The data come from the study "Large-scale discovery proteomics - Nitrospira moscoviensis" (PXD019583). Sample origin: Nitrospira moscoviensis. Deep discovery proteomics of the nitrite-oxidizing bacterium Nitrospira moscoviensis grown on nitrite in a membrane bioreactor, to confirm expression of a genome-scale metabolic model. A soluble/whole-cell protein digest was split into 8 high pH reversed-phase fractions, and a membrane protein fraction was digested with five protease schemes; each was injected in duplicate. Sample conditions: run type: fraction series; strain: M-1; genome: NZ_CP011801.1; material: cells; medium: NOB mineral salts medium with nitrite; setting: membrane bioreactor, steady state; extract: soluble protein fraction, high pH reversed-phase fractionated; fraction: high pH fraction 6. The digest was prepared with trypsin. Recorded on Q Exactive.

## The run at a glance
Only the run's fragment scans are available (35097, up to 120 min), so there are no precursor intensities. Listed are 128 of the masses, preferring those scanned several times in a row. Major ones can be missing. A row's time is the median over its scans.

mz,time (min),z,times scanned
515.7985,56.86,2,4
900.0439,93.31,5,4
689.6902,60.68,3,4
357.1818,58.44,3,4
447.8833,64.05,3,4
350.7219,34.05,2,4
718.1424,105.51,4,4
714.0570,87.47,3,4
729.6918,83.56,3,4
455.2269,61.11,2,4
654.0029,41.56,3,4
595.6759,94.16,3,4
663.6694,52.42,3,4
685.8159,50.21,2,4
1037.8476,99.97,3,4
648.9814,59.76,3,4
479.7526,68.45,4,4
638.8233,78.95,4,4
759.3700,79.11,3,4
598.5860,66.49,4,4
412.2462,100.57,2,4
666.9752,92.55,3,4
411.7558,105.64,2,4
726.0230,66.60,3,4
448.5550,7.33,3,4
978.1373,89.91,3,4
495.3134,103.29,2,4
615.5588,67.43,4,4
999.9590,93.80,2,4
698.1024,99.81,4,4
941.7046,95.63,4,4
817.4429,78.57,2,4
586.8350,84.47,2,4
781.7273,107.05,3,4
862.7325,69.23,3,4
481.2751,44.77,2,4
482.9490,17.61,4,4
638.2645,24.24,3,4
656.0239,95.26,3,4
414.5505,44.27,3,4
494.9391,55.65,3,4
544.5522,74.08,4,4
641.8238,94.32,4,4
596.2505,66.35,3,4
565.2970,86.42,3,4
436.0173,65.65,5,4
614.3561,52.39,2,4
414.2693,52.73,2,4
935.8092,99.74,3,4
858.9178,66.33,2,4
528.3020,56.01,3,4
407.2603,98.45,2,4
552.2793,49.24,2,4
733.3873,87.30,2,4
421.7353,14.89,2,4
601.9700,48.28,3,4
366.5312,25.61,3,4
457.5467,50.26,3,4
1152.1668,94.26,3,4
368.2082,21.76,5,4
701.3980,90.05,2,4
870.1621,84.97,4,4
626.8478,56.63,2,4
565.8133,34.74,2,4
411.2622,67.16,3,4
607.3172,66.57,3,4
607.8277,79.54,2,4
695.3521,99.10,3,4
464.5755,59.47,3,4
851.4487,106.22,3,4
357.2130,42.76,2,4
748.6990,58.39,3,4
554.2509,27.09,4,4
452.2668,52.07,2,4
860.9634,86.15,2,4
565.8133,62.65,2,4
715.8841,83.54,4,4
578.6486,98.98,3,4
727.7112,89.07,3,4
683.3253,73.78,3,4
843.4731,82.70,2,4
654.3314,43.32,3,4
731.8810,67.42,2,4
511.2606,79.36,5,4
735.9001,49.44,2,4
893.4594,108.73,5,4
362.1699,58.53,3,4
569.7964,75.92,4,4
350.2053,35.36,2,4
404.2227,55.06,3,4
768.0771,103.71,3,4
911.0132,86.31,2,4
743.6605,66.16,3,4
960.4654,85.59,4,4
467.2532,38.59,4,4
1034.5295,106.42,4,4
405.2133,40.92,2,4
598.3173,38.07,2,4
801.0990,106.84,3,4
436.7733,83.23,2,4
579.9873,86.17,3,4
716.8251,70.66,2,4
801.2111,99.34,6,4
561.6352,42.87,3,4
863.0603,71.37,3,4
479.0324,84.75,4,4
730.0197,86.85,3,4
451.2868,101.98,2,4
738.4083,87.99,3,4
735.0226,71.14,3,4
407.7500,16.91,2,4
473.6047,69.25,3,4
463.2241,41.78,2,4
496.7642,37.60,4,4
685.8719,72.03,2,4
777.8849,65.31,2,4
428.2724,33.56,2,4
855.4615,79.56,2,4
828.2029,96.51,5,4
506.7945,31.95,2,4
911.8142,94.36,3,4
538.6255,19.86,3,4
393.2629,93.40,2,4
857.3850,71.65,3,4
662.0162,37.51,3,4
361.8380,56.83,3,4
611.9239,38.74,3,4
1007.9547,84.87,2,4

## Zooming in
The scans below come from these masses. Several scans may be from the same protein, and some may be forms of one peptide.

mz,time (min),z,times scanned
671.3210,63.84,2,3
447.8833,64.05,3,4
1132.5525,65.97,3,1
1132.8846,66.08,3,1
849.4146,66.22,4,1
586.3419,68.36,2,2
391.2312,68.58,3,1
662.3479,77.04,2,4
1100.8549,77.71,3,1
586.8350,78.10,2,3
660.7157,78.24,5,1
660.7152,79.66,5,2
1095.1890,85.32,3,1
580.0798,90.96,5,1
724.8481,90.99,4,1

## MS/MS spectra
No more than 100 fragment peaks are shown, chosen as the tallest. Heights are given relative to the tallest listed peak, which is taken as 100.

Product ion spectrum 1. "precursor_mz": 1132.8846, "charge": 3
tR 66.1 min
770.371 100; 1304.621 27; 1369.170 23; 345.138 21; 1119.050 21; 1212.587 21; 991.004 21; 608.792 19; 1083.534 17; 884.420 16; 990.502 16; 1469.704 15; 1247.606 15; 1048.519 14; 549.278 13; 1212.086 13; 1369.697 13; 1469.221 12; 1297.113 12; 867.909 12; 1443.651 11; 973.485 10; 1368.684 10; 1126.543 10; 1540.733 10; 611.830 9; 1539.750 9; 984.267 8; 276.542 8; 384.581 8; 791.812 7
Call: TGADLSNKNAWAADVIIDHSVPGNENRPNYR via the M+2 peak
ID confidence: 75%
Next best: TGADLSN[Deamidated]KNAWAADVIIDHSVPGNENRPNYR via the M+1 peak, probability 10%; TGADLSNKN[Deamidated]AWAADVIIDHSVPGNENRPNYR via the M+1 peak, probability 5%
The 1 Da shift has two readings: isotope or deamidation.
Matched peaks for the first candidate: y13^2 (770.371), y23^2 (1304.621), b4 (345.138), y20^2 (1119.050), y21^2 isotope (1212.587), y17^2 isotope (991.004), y10^2 (608.792), y19^2 (1083.534), y15^2 (884.420), y17^2 (990.502), y22^2 (1247.606), y4 (549.278), y21^2 (1212.086), y26^2 (1469.221), y24^2 (1368.684), precursor-17^3 (1126.543), y13 (1539.750)

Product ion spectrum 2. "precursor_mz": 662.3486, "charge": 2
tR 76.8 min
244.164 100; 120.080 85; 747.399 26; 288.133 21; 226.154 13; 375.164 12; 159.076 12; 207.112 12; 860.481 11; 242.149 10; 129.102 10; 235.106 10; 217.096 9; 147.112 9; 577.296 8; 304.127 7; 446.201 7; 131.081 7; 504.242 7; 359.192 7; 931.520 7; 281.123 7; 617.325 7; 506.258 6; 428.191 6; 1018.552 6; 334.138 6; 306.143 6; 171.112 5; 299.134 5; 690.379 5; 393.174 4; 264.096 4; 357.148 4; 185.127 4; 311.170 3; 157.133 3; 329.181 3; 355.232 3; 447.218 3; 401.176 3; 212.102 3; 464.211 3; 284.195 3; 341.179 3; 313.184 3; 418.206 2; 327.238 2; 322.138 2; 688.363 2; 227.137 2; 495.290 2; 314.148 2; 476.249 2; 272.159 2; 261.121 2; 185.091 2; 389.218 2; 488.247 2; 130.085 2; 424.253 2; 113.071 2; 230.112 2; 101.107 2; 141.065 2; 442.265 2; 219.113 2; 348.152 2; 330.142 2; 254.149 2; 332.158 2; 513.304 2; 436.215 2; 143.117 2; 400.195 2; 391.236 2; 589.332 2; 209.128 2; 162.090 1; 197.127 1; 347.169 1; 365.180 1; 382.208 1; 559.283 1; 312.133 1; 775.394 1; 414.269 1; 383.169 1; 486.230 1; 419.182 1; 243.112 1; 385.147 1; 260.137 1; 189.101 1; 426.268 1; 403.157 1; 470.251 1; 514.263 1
Call: ASFSAIGLAFDPK
ID confidence: 99%
Next best: none in contention
Matched peaks: y2 (244.164), immonium F (120.080), b8 (747.399), b3-18 (288.133), y2-18 (226.154), b4-18 (375.164), b2 (159.076), int(SF-28) (207.112), y8 (860.481), int(AIG) (242.149), y1-18 (129.102), int(SF) (235.106), int(SF-18) (217.096), y1 (147.112), b6 (577.296), int(SFS-18) (304.127), b5-18 (446.201), a2 (131.081), y3 (359.192), y9 (931.520), y4 (506.258), y10 (1018.552), int(AFD) (334.138), b3 (306.143), int(IG) (171.112), y6 (690.379), b4 (393.174), int(AI) (185.127), int(AI-28) (157.133), int(SAIG) (329.181), int(AIGL) (355.232), int(LAFD) (447.218), b5 (464.211), int(IGL) (284.195), y3-18 (341.179), int(SFS) (322.138), y2-17 (227.137), int(SAI) (272.159), int(GLAF) (389.218), y4-18 (488.247), y1-17 (130.085), immonium K (101.107), b2-18 (141.065), int(AF) (219.113), int(SAI-18) (254.149), a5 (436.215), int(IG-28) (143.117), a4 (365.180), b6-18 (559.283)

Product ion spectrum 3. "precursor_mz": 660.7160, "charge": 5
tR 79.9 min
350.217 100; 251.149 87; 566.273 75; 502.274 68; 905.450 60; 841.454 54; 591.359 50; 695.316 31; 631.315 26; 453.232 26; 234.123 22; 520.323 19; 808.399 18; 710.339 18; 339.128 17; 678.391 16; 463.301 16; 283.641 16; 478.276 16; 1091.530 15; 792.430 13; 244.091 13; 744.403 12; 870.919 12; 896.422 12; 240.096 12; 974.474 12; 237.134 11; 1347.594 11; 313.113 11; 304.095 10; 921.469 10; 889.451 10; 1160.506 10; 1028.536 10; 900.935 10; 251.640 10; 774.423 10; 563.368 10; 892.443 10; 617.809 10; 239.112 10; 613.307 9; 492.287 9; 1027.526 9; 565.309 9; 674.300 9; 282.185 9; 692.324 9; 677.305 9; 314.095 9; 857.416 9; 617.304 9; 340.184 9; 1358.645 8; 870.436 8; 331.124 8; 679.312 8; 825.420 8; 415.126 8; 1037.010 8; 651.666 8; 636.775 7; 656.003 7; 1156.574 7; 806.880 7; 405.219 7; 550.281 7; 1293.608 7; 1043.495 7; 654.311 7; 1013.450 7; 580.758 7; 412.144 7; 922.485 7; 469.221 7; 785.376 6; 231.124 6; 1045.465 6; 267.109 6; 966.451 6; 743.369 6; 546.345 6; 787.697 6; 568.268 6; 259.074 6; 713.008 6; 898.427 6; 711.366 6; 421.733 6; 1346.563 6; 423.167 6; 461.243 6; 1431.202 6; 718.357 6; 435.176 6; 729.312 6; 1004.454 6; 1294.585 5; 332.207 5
Call: IHVIGASNEQN[Deamidated]GMFSVEKHEWPIEPFM[Oxidation]R
ID confidence: 80%
Next best: IHVIGASNEQNGMFSVEKHEWPIEPFM[Oxidation]R via the M+1 peak, probability 5%
The 1 Da shift has two readings: isotope or deamidation.
Matched peaks for the first candidate: b3 (350.217), b2 (251.149), y4 (566.273), y4-64 (502.274), y7 (905.450), y7-64 (841.454), b6 (591.359), y5 (695.316), y5-64 (631.315), y7^2 (453.232), b5 (520.323), y6 (808.399), b7 (678.391), b4 (463.301), y4^2 (283.641), y8 (1091.530), b8 (792.430), int(NE) (244.091), y6-64 (744.403), y15^2 (974.474), int(HV) (237.134), int(SNE-18) (313.113), int(N[Deamidated]GM) (304.095), b9 (921.469), y8-64 isotope (1028.536), y14^2 (900.935), y4-64^2 (251.640), b8-18 (774.423), a6 (563.368), int(HE-28) (239.112), y8-64 (1027.526), y5-18 (677.305), y13^2 (857.416), int(PIE) (340.184), b24-18^2 (1358.645), int(SNE) (331.124), y10^2 (679.312), y13-64^2 (825.420), y9-64 (1156.574), y3 (469.221), int(HE) (267.109), y11^2 (743.369), y11-64^2 (711.366), int(GMFS) (423.167), b9^2 (461.243), b3-18 (332.207)

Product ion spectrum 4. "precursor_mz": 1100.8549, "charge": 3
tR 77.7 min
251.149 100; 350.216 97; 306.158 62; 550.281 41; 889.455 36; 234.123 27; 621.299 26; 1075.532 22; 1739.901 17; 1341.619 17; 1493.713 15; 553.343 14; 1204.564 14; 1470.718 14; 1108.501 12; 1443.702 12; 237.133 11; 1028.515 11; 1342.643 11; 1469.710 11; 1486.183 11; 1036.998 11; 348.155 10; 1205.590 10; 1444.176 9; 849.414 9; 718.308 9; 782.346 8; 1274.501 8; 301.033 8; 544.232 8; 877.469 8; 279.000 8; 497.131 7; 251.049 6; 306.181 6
Call: IHVIGASNEQN[Deamidated]GM[Oxidation]FSVEKHEWPIEPFMR via the M+1 peak
ID confidence: 65%
Next best: IHVIGASN[Deamidated]EQNGM[Oxidation]FSVEKHEWPIEPFMR via the M+1 peak, probability 15%; IHVIGASNEQ[Deamidated]NGM[Oxidation]FSVEKHEWPIEPFMR via the M+1 peak, probability 5%
Matched peaks for the first candidate: b2 (251.149), b3 (350.216), y2 (306.158), y4 (550.281), y7 (889.455), y8 (1075.532), y10 (1341.619), y9 (1204.564), y11 isotope (1470.718), int(HV) (237.133), y11 (1469.710), y13^2 (849.414)

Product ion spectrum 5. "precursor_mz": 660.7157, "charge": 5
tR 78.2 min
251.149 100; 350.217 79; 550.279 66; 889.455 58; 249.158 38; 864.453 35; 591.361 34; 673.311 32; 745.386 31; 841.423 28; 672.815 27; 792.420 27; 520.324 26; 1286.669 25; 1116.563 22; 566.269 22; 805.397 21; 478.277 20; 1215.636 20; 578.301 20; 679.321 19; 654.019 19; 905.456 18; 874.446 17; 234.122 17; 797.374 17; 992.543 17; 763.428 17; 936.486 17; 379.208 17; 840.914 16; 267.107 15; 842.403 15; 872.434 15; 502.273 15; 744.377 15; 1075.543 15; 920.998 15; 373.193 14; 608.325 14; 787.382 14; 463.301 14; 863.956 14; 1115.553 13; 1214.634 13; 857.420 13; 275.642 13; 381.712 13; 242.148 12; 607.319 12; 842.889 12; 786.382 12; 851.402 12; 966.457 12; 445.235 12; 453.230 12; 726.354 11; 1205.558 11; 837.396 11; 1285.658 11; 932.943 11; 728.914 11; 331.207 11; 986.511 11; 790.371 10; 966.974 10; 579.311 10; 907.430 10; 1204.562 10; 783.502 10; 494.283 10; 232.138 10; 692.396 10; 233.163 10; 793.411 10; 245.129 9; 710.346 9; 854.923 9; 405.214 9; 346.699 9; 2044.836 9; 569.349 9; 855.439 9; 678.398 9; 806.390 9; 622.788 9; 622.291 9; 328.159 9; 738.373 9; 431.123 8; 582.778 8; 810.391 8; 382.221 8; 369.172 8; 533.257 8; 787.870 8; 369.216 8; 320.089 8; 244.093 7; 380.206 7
Call: IHVIGASNEQN[Deamidated]GM[Oxidation]FSVEKHEWPIEPFMR
ID confidence: 70%
Next best: IHVIGASN[Deamidated]EQNGM[Oxidation]FSVEKHEWPIEPFMR, probability 20%
The doubt is over which residue is modified.
Matched peaks for the first candidate: b2 (251.149), b3 (350.217), y4 (550.279), y7 (889.455), b6 (591.361), y13-17^2 isotope (841.423), y6 (792.420), b5 (520.324), y5 (679.321), y13-17^2 (840.914), b16-18^2 (842.403), y7-17 (872.434), y8 (1075.543), b4 (463.301), y4^2 (275.642), int(IGA) (242.148), b16-17^2 (842.889), b16^2 (851.402), y7^2 (445.235), y3 (453.230), y11-18^2 (726.354), y9 isotope (1205.558), y9 (1204.562), b7 (678.398), b11^2 (582.778), y4-17 (533.257), int(N[Deamidated]GM[Oxidation]) (320.089)

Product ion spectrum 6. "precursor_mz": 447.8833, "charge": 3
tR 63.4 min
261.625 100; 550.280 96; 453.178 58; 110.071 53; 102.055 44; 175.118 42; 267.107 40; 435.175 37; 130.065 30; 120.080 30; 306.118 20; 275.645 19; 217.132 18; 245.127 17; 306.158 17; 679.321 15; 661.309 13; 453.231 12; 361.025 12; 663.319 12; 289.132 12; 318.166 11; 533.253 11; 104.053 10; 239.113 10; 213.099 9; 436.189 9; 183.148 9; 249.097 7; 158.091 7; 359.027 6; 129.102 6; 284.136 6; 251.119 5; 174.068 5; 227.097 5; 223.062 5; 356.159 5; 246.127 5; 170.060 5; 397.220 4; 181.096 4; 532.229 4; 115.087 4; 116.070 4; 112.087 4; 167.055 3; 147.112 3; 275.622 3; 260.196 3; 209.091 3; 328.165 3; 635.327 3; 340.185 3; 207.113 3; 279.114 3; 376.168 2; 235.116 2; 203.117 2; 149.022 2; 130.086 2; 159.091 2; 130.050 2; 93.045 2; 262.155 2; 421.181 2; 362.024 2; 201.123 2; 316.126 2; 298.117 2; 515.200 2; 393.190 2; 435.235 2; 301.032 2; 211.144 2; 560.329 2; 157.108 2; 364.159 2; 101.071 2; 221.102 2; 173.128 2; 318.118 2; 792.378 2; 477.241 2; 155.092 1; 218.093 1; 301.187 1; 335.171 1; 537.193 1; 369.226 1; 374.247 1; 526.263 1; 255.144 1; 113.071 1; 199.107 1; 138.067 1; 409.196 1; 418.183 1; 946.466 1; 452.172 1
Call: HEWPIEPFMR
ID confidence: 99%
Next best: none in contention
Matched peaks: y4 (550.280), immonium H (110.071), immonium E (102.055), y1 (175.118), b2 (267.107), b3-18 (435.175), immonium F (120.080), y4^2 (275.645), int(PF-28) (217.132), int(PF) (245.127), y2 (306.158), y5 (679.321), y5-18 (661.309), y3 (453.231), b5 (663.319), y2-17 (289.132), y4-17 (533.253), immonium M (104.053), a2 (239.113), int(PI-28) (183.148), b2-18 (249.097), y1-17 (158.091), int(WP) (284.136), int(FM-28) (251.119), b3^2 (227.097), int(WPI) (397.220), b4-18 (532.229), immonium R-17 (112.087), b4^2 (275.622), a5 (635.327), int(PIE) (340.185), int(FM) (279.114), int(PFM) (376.168), immonium W (159.091), int(EW) (316.126), int(EW-18) (298.117), int(PI) (211.144), y1-18 (157.108), b6 (792.378), b3-18^2 (218.093), int(EWPI) (526.263)

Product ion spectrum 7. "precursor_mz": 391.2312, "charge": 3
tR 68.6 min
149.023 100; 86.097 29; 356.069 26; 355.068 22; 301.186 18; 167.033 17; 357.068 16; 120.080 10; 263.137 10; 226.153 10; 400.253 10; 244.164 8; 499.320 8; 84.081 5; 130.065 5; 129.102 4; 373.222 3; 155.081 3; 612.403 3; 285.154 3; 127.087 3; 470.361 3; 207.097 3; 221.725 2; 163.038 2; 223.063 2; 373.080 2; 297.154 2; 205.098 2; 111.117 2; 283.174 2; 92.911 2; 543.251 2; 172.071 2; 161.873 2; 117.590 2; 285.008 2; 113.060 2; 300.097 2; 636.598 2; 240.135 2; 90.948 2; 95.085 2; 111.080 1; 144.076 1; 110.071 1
Call: NGLFGAIVVGPK
ID confidence: 99%
Next best: none in contention
Matched peaks: immonium L/I (86.097), y3 (301.186), immonium F (120.080), y2-18 (226.153), y4 (400.253), y2 (244.164), y5 (499.320), immonium K-17 (84.081), y1-18 (129.102), y6 (612.403), b3 (285.154), y3-18 (283.174), b6-17 (543.251), b2 (172.071), a2 (144.076)

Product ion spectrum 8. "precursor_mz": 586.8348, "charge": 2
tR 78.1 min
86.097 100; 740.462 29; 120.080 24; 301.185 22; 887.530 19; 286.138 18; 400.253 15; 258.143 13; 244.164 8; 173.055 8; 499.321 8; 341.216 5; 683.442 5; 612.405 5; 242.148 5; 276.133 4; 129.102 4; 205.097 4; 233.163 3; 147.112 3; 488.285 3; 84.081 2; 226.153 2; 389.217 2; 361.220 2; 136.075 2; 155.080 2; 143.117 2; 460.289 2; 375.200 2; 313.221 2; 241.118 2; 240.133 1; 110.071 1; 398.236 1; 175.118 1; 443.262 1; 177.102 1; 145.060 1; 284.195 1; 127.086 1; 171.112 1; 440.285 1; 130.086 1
Relative to scan 7, this peptide measures about 0.98 Da heavier. Shared peaks include that scan's y2, y3, y4, y5 and y6. Shifted by that mass: that scan's b2 to 173.055, b3 to 286.138.
Call: N[Deamidated]GLFGAIVVGPK
ID confidence: 98%
Next best: none in contention
Matched peaks: immonium L/I (86.097), y8 (740.462), immonium F (120.080), y3 (301.185), y9 (887.530), b3 (286.138), y4 (400.253), a3 (258.143), y2 (244.164), b2 (173.055), y5 (499.321), int(GAIV) (341.216), y7 (683.442), y6 (612.405), int(GAI) (242.148), int(FGA) (276.133), y1-18 (129.102), int(FG) (205.097), y1 (147.112), immonium K-17 (84.081), y2-18 (226.153), int(LFGA) (389.217), int(GP) (155.080), int(GL-28) (143.117), int(GLFG) (375.200), int(FG-28) (177.102), a2 (145.060), int(AIV) (284.195), int(GP-28) (127.086), int(GL) (171.112), y1-17 (130.086)

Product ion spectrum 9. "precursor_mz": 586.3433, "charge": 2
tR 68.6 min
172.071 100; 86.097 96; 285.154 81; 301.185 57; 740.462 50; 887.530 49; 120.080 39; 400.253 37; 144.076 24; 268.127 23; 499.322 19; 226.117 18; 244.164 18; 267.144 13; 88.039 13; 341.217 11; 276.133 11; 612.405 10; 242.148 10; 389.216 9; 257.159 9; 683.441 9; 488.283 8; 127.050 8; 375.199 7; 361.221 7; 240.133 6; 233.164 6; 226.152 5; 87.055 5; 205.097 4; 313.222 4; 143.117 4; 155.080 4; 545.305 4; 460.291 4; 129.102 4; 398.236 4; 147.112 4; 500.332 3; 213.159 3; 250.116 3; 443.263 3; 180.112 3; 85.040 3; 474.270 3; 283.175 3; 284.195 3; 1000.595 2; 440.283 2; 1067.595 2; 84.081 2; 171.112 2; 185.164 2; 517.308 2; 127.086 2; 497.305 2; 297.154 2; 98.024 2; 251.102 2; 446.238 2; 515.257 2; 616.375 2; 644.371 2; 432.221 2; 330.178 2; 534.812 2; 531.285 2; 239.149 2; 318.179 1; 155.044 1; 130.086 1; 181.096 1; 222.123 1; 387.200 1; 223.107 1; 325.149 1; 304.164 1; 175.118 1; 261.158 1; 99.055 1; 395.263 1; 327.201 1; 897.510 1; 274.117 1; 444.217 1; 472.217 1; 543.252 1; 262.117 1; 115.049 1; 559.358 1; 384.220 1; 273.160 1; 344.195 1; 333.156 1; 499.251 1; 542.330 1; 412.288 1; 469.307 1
The same neutral mass as scan 7, in a different charge state and at about the same time. Shared peaks include scan 7's b2, b3, y2, y3, y4, y5 and y6.
Call: NGLFGAIVVGPK
ID confidence: 99%
Next best: none in contention
Matched peaks: b2 (172.071), immonium L/I (86.097), b3 (285.154), y3 (301.185), y8 (740.462), y9 (887.530), immonium F (120.080), y4 (400.253), a2 (144.076), b3-17 (268.127), y5 (499.322), y2 (244.164), b3-18 (267.144), int(GAIV) (341.217), int(FGA) (276.133), y6 (612.405), int(GAI) (242.148), int(LFGA) (389.216), a3 (257.159), y7 (683.441), int(GLFG) (375.199), int(LF-28) (233.164), y2-18 (226.152), a1 (87.055), int(FG) (205.097), int(GL-28) (143.117), int(GP) (155.080), y1-18 (129.102), y1 (147.112), int(IV) (213.159), y3-18 (283.175), int(AIV) (284.195), immonium K-17 (84.081), int(GL) (171.112), int(IV-28) (185.164), int(GP-28) (127.086), b4 (432.221), int(GLF) (318.179), b2-17 (155.044), y1-17 (130.086), int(LF) (261.158), b5-17 (472.217), b6-17 (543.252)

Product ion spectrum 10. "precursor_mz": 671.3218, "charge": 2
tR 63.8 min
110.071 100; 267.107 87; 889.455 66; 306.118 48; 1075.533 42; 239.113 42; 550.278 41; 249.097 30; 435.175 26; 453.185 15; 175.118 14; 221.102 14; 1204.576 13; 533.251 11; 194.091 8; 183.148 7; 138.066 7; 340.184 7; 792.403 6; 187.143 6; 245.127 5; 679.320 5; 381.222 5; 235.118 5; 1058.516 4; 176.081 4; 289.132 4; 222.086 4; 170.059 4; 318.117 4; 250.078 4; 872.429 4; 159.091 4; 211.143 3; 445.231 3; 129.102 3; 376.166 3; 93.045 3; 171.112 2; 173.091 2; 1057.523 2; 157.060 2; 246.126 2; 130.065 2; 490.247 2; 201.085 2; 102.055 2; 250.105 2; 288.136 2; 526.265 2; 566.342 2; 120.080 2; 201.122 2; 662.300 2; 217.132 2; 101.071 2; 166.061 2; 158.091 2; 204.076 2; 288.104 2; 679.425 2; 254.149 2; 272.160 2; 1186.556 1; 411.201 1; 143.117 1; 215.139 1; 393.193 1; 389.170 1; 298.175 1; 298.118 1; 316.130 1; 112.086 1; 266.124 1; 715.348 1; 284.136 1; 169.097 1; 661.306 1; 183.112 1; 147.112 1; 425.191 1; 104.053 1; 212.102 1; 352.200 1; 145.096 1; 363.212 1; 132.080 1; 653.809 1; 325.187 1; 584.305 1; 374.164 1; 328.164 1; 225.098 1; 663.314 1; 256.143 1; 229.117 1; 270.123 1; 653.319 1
The same neutral mass as scan 6, at another charge and at about the same time. The peaks in common include scan 6's b2, y1, y4 and y5.
Call: HEWPIEPFMR
ID confidence: 99%
Next best: none in contention
Matched peaks: immonium H (110.071), b2 (267.107), y7 (889.455), y8 (1075.533), a2 (239.113), y4 (550.278), b2-18 (249.097), b3-18 (435.175), b3 (453.185), y1 (175.118), y9 (1204.576), y4-17 (533.251), int(PI-28) (183.148), int(PIE) (340.184), y6 (792.403), int(PF) (245.127), y5 (679.320), y8-17 (1058.516), y2-17 (289.132), y7-17 (872.429), immonium W (159.091), int(PI) (211.143), y7^2 (445.231), int(PFM) (376.166), y8-18 (1057.523), immonium E (102.055), int(EWPI) (526.265), immonium F (120.080), int(PF-28) (217.132), y1-17 (158.091), y9-18 (1186.556), int(EW-18) (298.118), int(EW) (316.130), immonium R-17 (112.086), int(PIEPFM) (715.348), int(WP) (284.136), y5-18 (661.306), a3 (425.191), immonium M (104.053), int(PIEPF) (584.305), int(WP-28) (256.143)

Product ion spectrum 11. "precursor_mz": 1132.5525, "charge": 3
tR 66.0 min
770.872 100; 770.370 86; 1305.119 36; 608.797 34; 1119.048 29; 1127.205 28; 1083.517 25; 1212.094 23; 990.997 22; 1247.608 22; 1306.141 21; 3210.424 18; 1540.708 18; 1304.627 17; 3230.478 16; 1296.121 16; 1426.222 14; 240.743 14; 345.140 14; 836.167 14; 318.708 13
Call: TGADLSNKNAWAADVIIDHSVPGNENRPNYR via the M+1 peak
ID confidence: 85%
Next best: none in contention
Matched peaks: y13^2 isotope (770.872), y13^2 (770.370), y23^2 isotope (1305.119), y10^2 (608.797), y20^2 (1119.048), y19^2 (1083.517), y21^2 (1212.094), y22^2 (1247.608), y23^2 (1304.627), y23-17^2 (1296.121), b4 (345.140)

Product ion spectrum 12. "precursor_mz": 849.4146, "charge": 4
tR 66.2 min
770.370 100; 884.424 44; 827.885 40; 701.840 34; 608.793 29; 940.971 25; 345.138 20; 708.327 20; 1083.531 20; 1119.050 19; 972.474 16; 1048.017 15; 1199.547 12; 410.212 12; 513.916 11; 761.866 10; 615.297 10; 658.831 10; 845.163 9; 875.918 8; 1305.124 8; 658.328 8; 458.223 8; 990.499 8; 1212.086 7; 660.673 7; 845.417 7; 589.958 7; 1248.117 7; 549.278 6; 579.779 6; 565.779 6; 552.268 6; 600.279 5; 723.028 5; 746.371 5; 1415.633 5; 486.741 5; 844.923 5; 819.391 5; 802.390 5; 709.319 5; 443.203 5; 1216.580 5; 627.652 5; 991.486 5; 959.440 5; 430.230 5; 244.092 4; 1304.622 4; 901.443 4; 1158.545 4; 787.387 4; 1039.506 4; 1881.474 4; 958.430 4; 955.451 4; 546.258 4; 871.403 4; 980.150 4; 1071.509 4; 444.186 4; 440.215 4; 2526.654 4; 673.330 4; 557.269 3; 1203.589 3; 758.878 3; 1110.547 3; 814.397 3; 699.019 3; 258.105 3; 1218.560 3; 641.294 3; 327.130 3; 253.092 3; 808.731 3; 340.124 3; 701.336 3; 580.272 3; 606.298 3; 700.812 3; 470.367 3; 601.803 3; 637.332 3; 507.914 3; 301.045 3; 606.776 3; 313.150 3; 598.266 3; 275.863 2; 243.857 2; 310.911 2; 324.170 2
Call: TGADLSNKNAWAADVIIDHSVPGNENRPNYR
ID confidence: 99%
Next best: none in contention
Matched peaks: y13^2 (770.370), y15^2 (884.424), y14^2 (827.885), y12^2 (701.840), y10^2 (608.793), y16^2 (940.971), b4 (345.138), b14^2 (708.327), y19^2 (1083.531), y20^2 (1119.050), b10 (972.474), y18^2 (1048.017), y10-17 (1199.547), y6^2 (410.212), y13^3 (513.916), y13-17^2 (761.866), b12^2 (615.297), y11^2 isotope (658.831), precursor-17^4 (845.163), y15-17^2 (875.918), y23^2 isotope (1305.124), y11^2 (658.328), b5 (458.223), y17^2 (990.499), y21^2 (1212.086), y17^3 (660.673), precursor-17^4 isotope (845.417), y15^3 (589.958), y4 (549.278), b11^2 (579.779), y14^3 (552.268), y10-17^2 (600.279), y20^3 (746.371), b14 (1415.633), b10^2 (486.741), precursor-18^4 (844.923), y6-17 (802.390), int(NAWA) (443.203), y10 (1216.580), y16^3 (627.652), a5 (430.230), int(NE) (244.092), y23^2 (1304.622), b9 (901.443), b11 (1158.545), b8 (787.387), y18-17^2 (1039.506), b10-17 (955.451), int(WAAD) (444.186), b5-18 (440.215), y21-17^2 (1203.589), y20-17^2 (1110.547), b16^2 (814.397), y18^3 (699.019), int(AAD) (258.105), b7-18 (641.294), b4-18 (327.130), int(DH) (253.092), int(DHS) (340.124), b12-18^2 (606.298), b12-17^2 (606.776)

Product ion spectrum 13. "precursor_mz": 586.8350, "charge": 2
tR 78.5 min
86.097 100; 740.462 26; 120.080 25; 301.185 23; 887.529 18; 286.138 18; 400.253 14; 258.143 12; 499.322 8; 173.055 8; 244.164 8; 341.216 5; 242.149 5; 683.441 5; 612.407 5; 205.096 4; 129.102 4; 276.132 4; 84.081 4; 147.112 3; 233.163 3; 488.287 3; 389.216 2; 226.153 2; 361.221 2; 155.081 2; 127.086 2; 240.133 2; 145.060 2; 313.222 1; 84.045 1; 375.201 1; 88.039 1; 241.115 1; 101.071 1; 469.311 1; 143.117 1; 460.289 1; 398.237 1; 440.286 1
Same precursor as scan 8 and at about the same time. The peaks in common include scan 8's y2, y3, y4, y5, y6, y7, y8 and y9.
Call: N[Deamidated]GLFGAIVVGPK
ID confidence: 98%
Next best: none in contention
Matched peaks: immonium L/I (86.097), y8 (740.462), immonium F (120.080), y3 (301.185), y9 (887.529), b3 (286.138), y4 (400.253), a3 (258.143), y5 (499.322), b2 (173.055), y2 (244.164), int(GAIV) (341.216), int(GAI) (242.149), y7 (683.441), y6 (612.407), int(FG) (205.096), y1-18 (129.102), int(FGA) (276.132), immonium K-17 (84.081), y1 (147.112), int(LFGA) (389.216), y2-18 (226.153), int(GP) (155.081), int(GP-28) (127.086), a2 (145.060), int(GLFG) (375.201), a1 (88.039)

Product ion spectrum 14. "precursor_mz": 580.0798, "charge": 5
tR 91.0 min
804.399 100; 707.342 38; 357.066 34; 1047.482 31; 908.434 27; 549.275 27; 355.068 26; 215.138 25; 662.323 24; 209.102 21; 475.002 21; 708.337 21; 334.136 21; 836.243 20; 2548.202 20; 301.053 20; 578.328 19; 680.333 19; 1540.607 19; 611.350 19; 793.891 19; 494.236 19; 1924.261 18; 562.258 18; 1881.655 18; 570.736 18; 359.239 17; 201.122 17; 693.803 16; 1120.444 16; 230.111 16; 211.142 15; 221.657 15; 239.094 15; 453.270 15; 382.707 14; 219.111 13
Call: GADHISVVEYSGSETLDAFIPSAGGPYR via the M+1 peak
ID confidence: 60%
Next best: none in contention
Matched peaks: y8 (804.399), y7 (707.342), b9 (908.434), y5 (549.275), b7-18 (662.323), int(DAF) (334.136), b7 (680.333), b5 (494.236)

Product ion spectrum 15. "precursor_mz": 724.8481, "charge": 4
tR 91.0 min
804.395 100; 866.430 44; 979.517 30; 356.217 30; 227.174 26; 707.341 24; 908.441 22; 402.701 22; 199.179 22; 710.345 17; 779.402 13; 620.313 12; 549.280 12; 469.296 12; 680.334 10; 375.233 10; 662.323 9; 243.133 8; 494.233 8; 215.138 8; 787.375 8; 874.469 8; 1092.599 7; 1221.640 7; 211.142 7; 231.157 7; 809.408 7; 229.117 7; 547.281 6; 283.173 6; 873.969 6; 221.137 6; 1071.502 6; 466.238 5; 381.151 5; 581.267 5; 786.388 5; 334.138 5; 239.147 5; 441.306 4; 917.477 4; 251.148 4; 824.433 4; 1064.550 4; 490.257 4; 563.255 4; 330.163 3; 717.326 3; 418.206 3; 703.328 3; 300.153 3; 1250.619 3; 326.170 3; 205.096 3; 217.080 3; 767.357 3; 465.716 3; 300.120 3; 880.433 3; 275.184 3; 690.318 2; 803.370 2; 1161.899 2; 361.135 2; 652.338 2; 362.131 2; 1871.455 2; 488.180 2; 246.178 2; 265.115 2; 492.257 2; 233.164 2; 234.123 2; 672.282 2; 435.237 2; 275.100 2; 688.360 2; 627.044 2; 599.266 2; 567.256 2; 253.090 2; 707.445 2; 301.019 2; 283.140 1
Call: GADHISVVEYSGSETLDAFIPSAGGPYR via the M+1 peak
ID confidence: 99%
Next best: none in contention
Matched peaks: y8 (804.395), y7 (707.341), b9 (908.441), y8^2 (402.701), y27^4 (710.345), b8 (779.402), y6 (620.313), y5 (549.280), b7 (680.334), b7-18 (662.323), b5 (494.233), int(TL) (215.138), y8-17 (787.375), int(IP) (211.142), int(VE) (229.117), b10 (1071.502), a5 (466.238), b4 (381.151), b6 (581.267), y8-18 (786.388), int(DAF) (334.138), y9 (917.477), int(HI) (251.148), y10 (1064.550), b6-18 (563.255), int(TLD) (330.163), y3-17 (418.206), int(LDA) (300.153), y12 (1250.619), int(SE) (217.080), y7-17 (690.318), int(SGSE) (361.135), a7 (652.338), y4 (492.257), y3 (435.237), int(AGGP) (283.140)

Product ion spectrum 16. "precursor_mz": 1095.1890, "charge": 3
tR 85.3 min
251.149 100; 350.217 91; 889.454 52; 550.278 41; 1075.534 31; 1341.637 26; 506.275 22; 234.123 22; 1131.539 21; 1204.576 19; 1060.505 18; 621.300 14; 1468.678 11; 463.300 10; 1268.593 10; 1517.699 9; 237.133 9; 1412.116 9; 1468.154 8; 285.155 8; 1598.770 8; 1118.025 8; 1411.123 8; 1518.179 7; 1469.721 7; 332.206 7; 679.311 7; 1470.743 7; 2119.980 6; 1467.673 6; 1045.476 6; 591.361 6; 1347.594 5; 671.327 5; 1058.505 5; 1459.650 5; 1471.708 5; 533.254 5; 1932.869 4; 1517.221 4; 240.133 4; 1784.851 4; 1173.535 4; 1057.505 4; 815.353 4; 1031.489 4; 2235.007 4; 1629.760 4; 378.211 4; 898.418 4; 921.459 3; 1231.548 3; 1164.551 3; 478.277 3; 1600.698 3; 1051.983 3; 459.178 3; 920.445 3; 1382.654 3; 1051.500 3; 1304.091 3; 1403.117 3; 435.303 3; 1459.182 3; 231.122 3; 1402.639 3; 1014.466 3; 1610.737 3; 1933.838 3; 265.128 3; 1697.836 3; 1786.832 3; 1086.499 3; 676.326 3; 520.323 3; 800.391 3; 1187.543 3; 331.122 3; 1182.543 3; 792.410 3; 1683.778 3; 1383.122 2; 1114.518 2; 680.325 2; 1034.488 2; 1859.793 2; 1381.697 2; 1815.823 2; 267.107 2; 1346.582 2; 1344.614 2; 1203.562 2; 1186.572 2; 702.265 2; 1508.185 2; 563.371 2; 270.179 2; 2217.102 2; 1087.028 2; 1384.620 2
Compared with scan 10, the neutral mass is about 1941.92 Da heavier. Shared peaks include scan 10's y4, y5, y6, y7, y8 and y9.
Call: IHVIGASNEQN[Deamidated]GMFSVEKHEWPIEPFMR
ID confidence: 99%
Next best: none in contention
Matched peaks: b2 (251.149), b3 (350.217), y7 (889.454), y4 (550.278), y8 (1075.534), y10 (1341.637), y9 (1204.576), y17^2 (1060.505), b4 (463.300), int(HV) (237.133), y12 (1598.770), y18^2 (1118.025), y24^2 (1411.123), y11 (1469.721), b3-18 (332.206), y5 (679.311), y17 (2119.980), y25^2 (1467.673), b6 (591.361), y10^2 (671.327), y8-17 (1058.505), y4-17 (533.254), y26^2 (1517.221), y14 (1784.851), y19-17^2 (1173.535), y8-18 (1057.505), b19-18^2 (1031.489), y18 (2235.007), b9 (921.459), b11 (1164.551), y17-17^2 (1051.983), int(SNEQ) (459.178), y23^2 (1382.654), y17-18^2 (1051.500), a4 (435.303), y25-17^2 (1459.182), y24-17^2 (1402.639), y13 (1697.836), b5 (520.323), y9-17 (1187.543), int(SNE) (331.122), y6 (792.410), int(HE) (267.107), b12-18 (1203.562), y9-18 (1186.572), y26-18^2 (1508.185), int(VIG) (270.179)

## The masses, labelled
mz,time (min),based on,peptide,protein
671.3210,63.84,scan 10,HEWPIEPFMR,Plastocyanin-like domain-containing protein (A0A0K2GHG0)
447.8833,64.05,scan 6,HEWPIEPFMR,Plastocyanin-like domain-containing protein (A0A0K2GHG0)
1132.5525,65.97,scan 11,TGADLSNKNAWAADVIIDHSVPGNENRPNYR via the M+1 peak,Plastocyanin-like domain-containing protein (A0A0K2GHG0)
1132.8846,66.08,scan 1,TGADLSNKNAWAADVIIDHSVPGNENRPNYR via the M+2 peak (uncertain),Plastocyanin-like domain-containing protein (A0A0K2GHG0)
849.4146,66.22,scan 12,TGADLSNKNAWAADVIIDHSVPGNENRPNYR,Plastocyanin-like domain-containing protein (A0A0K2GHG0)
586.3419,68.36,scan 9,NGLFGAIVVGPK,Plastocyanin-like domain-containing protein (A0A0K2GHG0)
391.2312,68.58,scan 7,NGLFGAIVVGPK,Plastocyanin-like domain-containing protein (A0A0K2GHG0)
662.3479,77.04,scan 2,ASFSAIGLAFDPK,Plastocyanin-like domain-containing protein (A0A0K2GHG0)
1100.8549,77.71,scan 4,IHVIGASNEQN[Deamidated]GM[Oxidation]FSVEKHEWPIEPFMR via the M+1 peak (uncertain),Plastocyanin-like domain-containing protein (A0A0K2GHG0)
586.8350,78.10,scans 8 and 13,N[Deamidated]GLFGAIVVGPK,Plastocyanin-like domain-containing protein (A0A0K2GHG0)
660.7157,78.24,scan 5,IHVIGASNEQN[Deamidated]GM[Oxidation]FSVEKHEWPIEPFMR (site uncertain),Plastocyanin-like domain-containing protein (A0A0K2GHG0)
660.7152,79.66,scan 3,IHVIGASNEQN[Deamidated]GMFSVEKHEWPIEPFM[Oxidation]R (uncertain),Plastocyanin-like domain-containing protein (A0A0K2GHG0)
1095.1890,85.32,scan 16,IHVIGASNEQN[Deamidated]GMFSVEKHEWPIEPFMR,Plastocyanin-like domain-containing protein (A0A0K2GHG0)
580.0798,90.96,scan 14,GADHISVVEYSGSETLDAFIPSAGGPYR via the M+1 peak (uncertain),"Plastocyanin-like domain-containing protein (A0A0K2GHG0), if the peptide is right"
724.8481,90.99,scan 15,GADHISVVEYSGSETLDAFIPSAGGPYR via the M+1 peak,Plastocyanin-like domain-containing protein (A0A0K2GHG0)

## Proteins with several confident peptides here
- Scans 1, 2, 3, 4, 5, 6, 7, 8, 9, 10, 11, 12, 13, 15 and 16: 6 peptides of Plastocyanin-like domain-containing protein (NITMOv2_3660, A0A0K2GHG0). These scans cover residues 1309-1321, 1372-1383, 1392-1422 and 1499-1554 of its 1614 residues. Scan 14 may belong here too.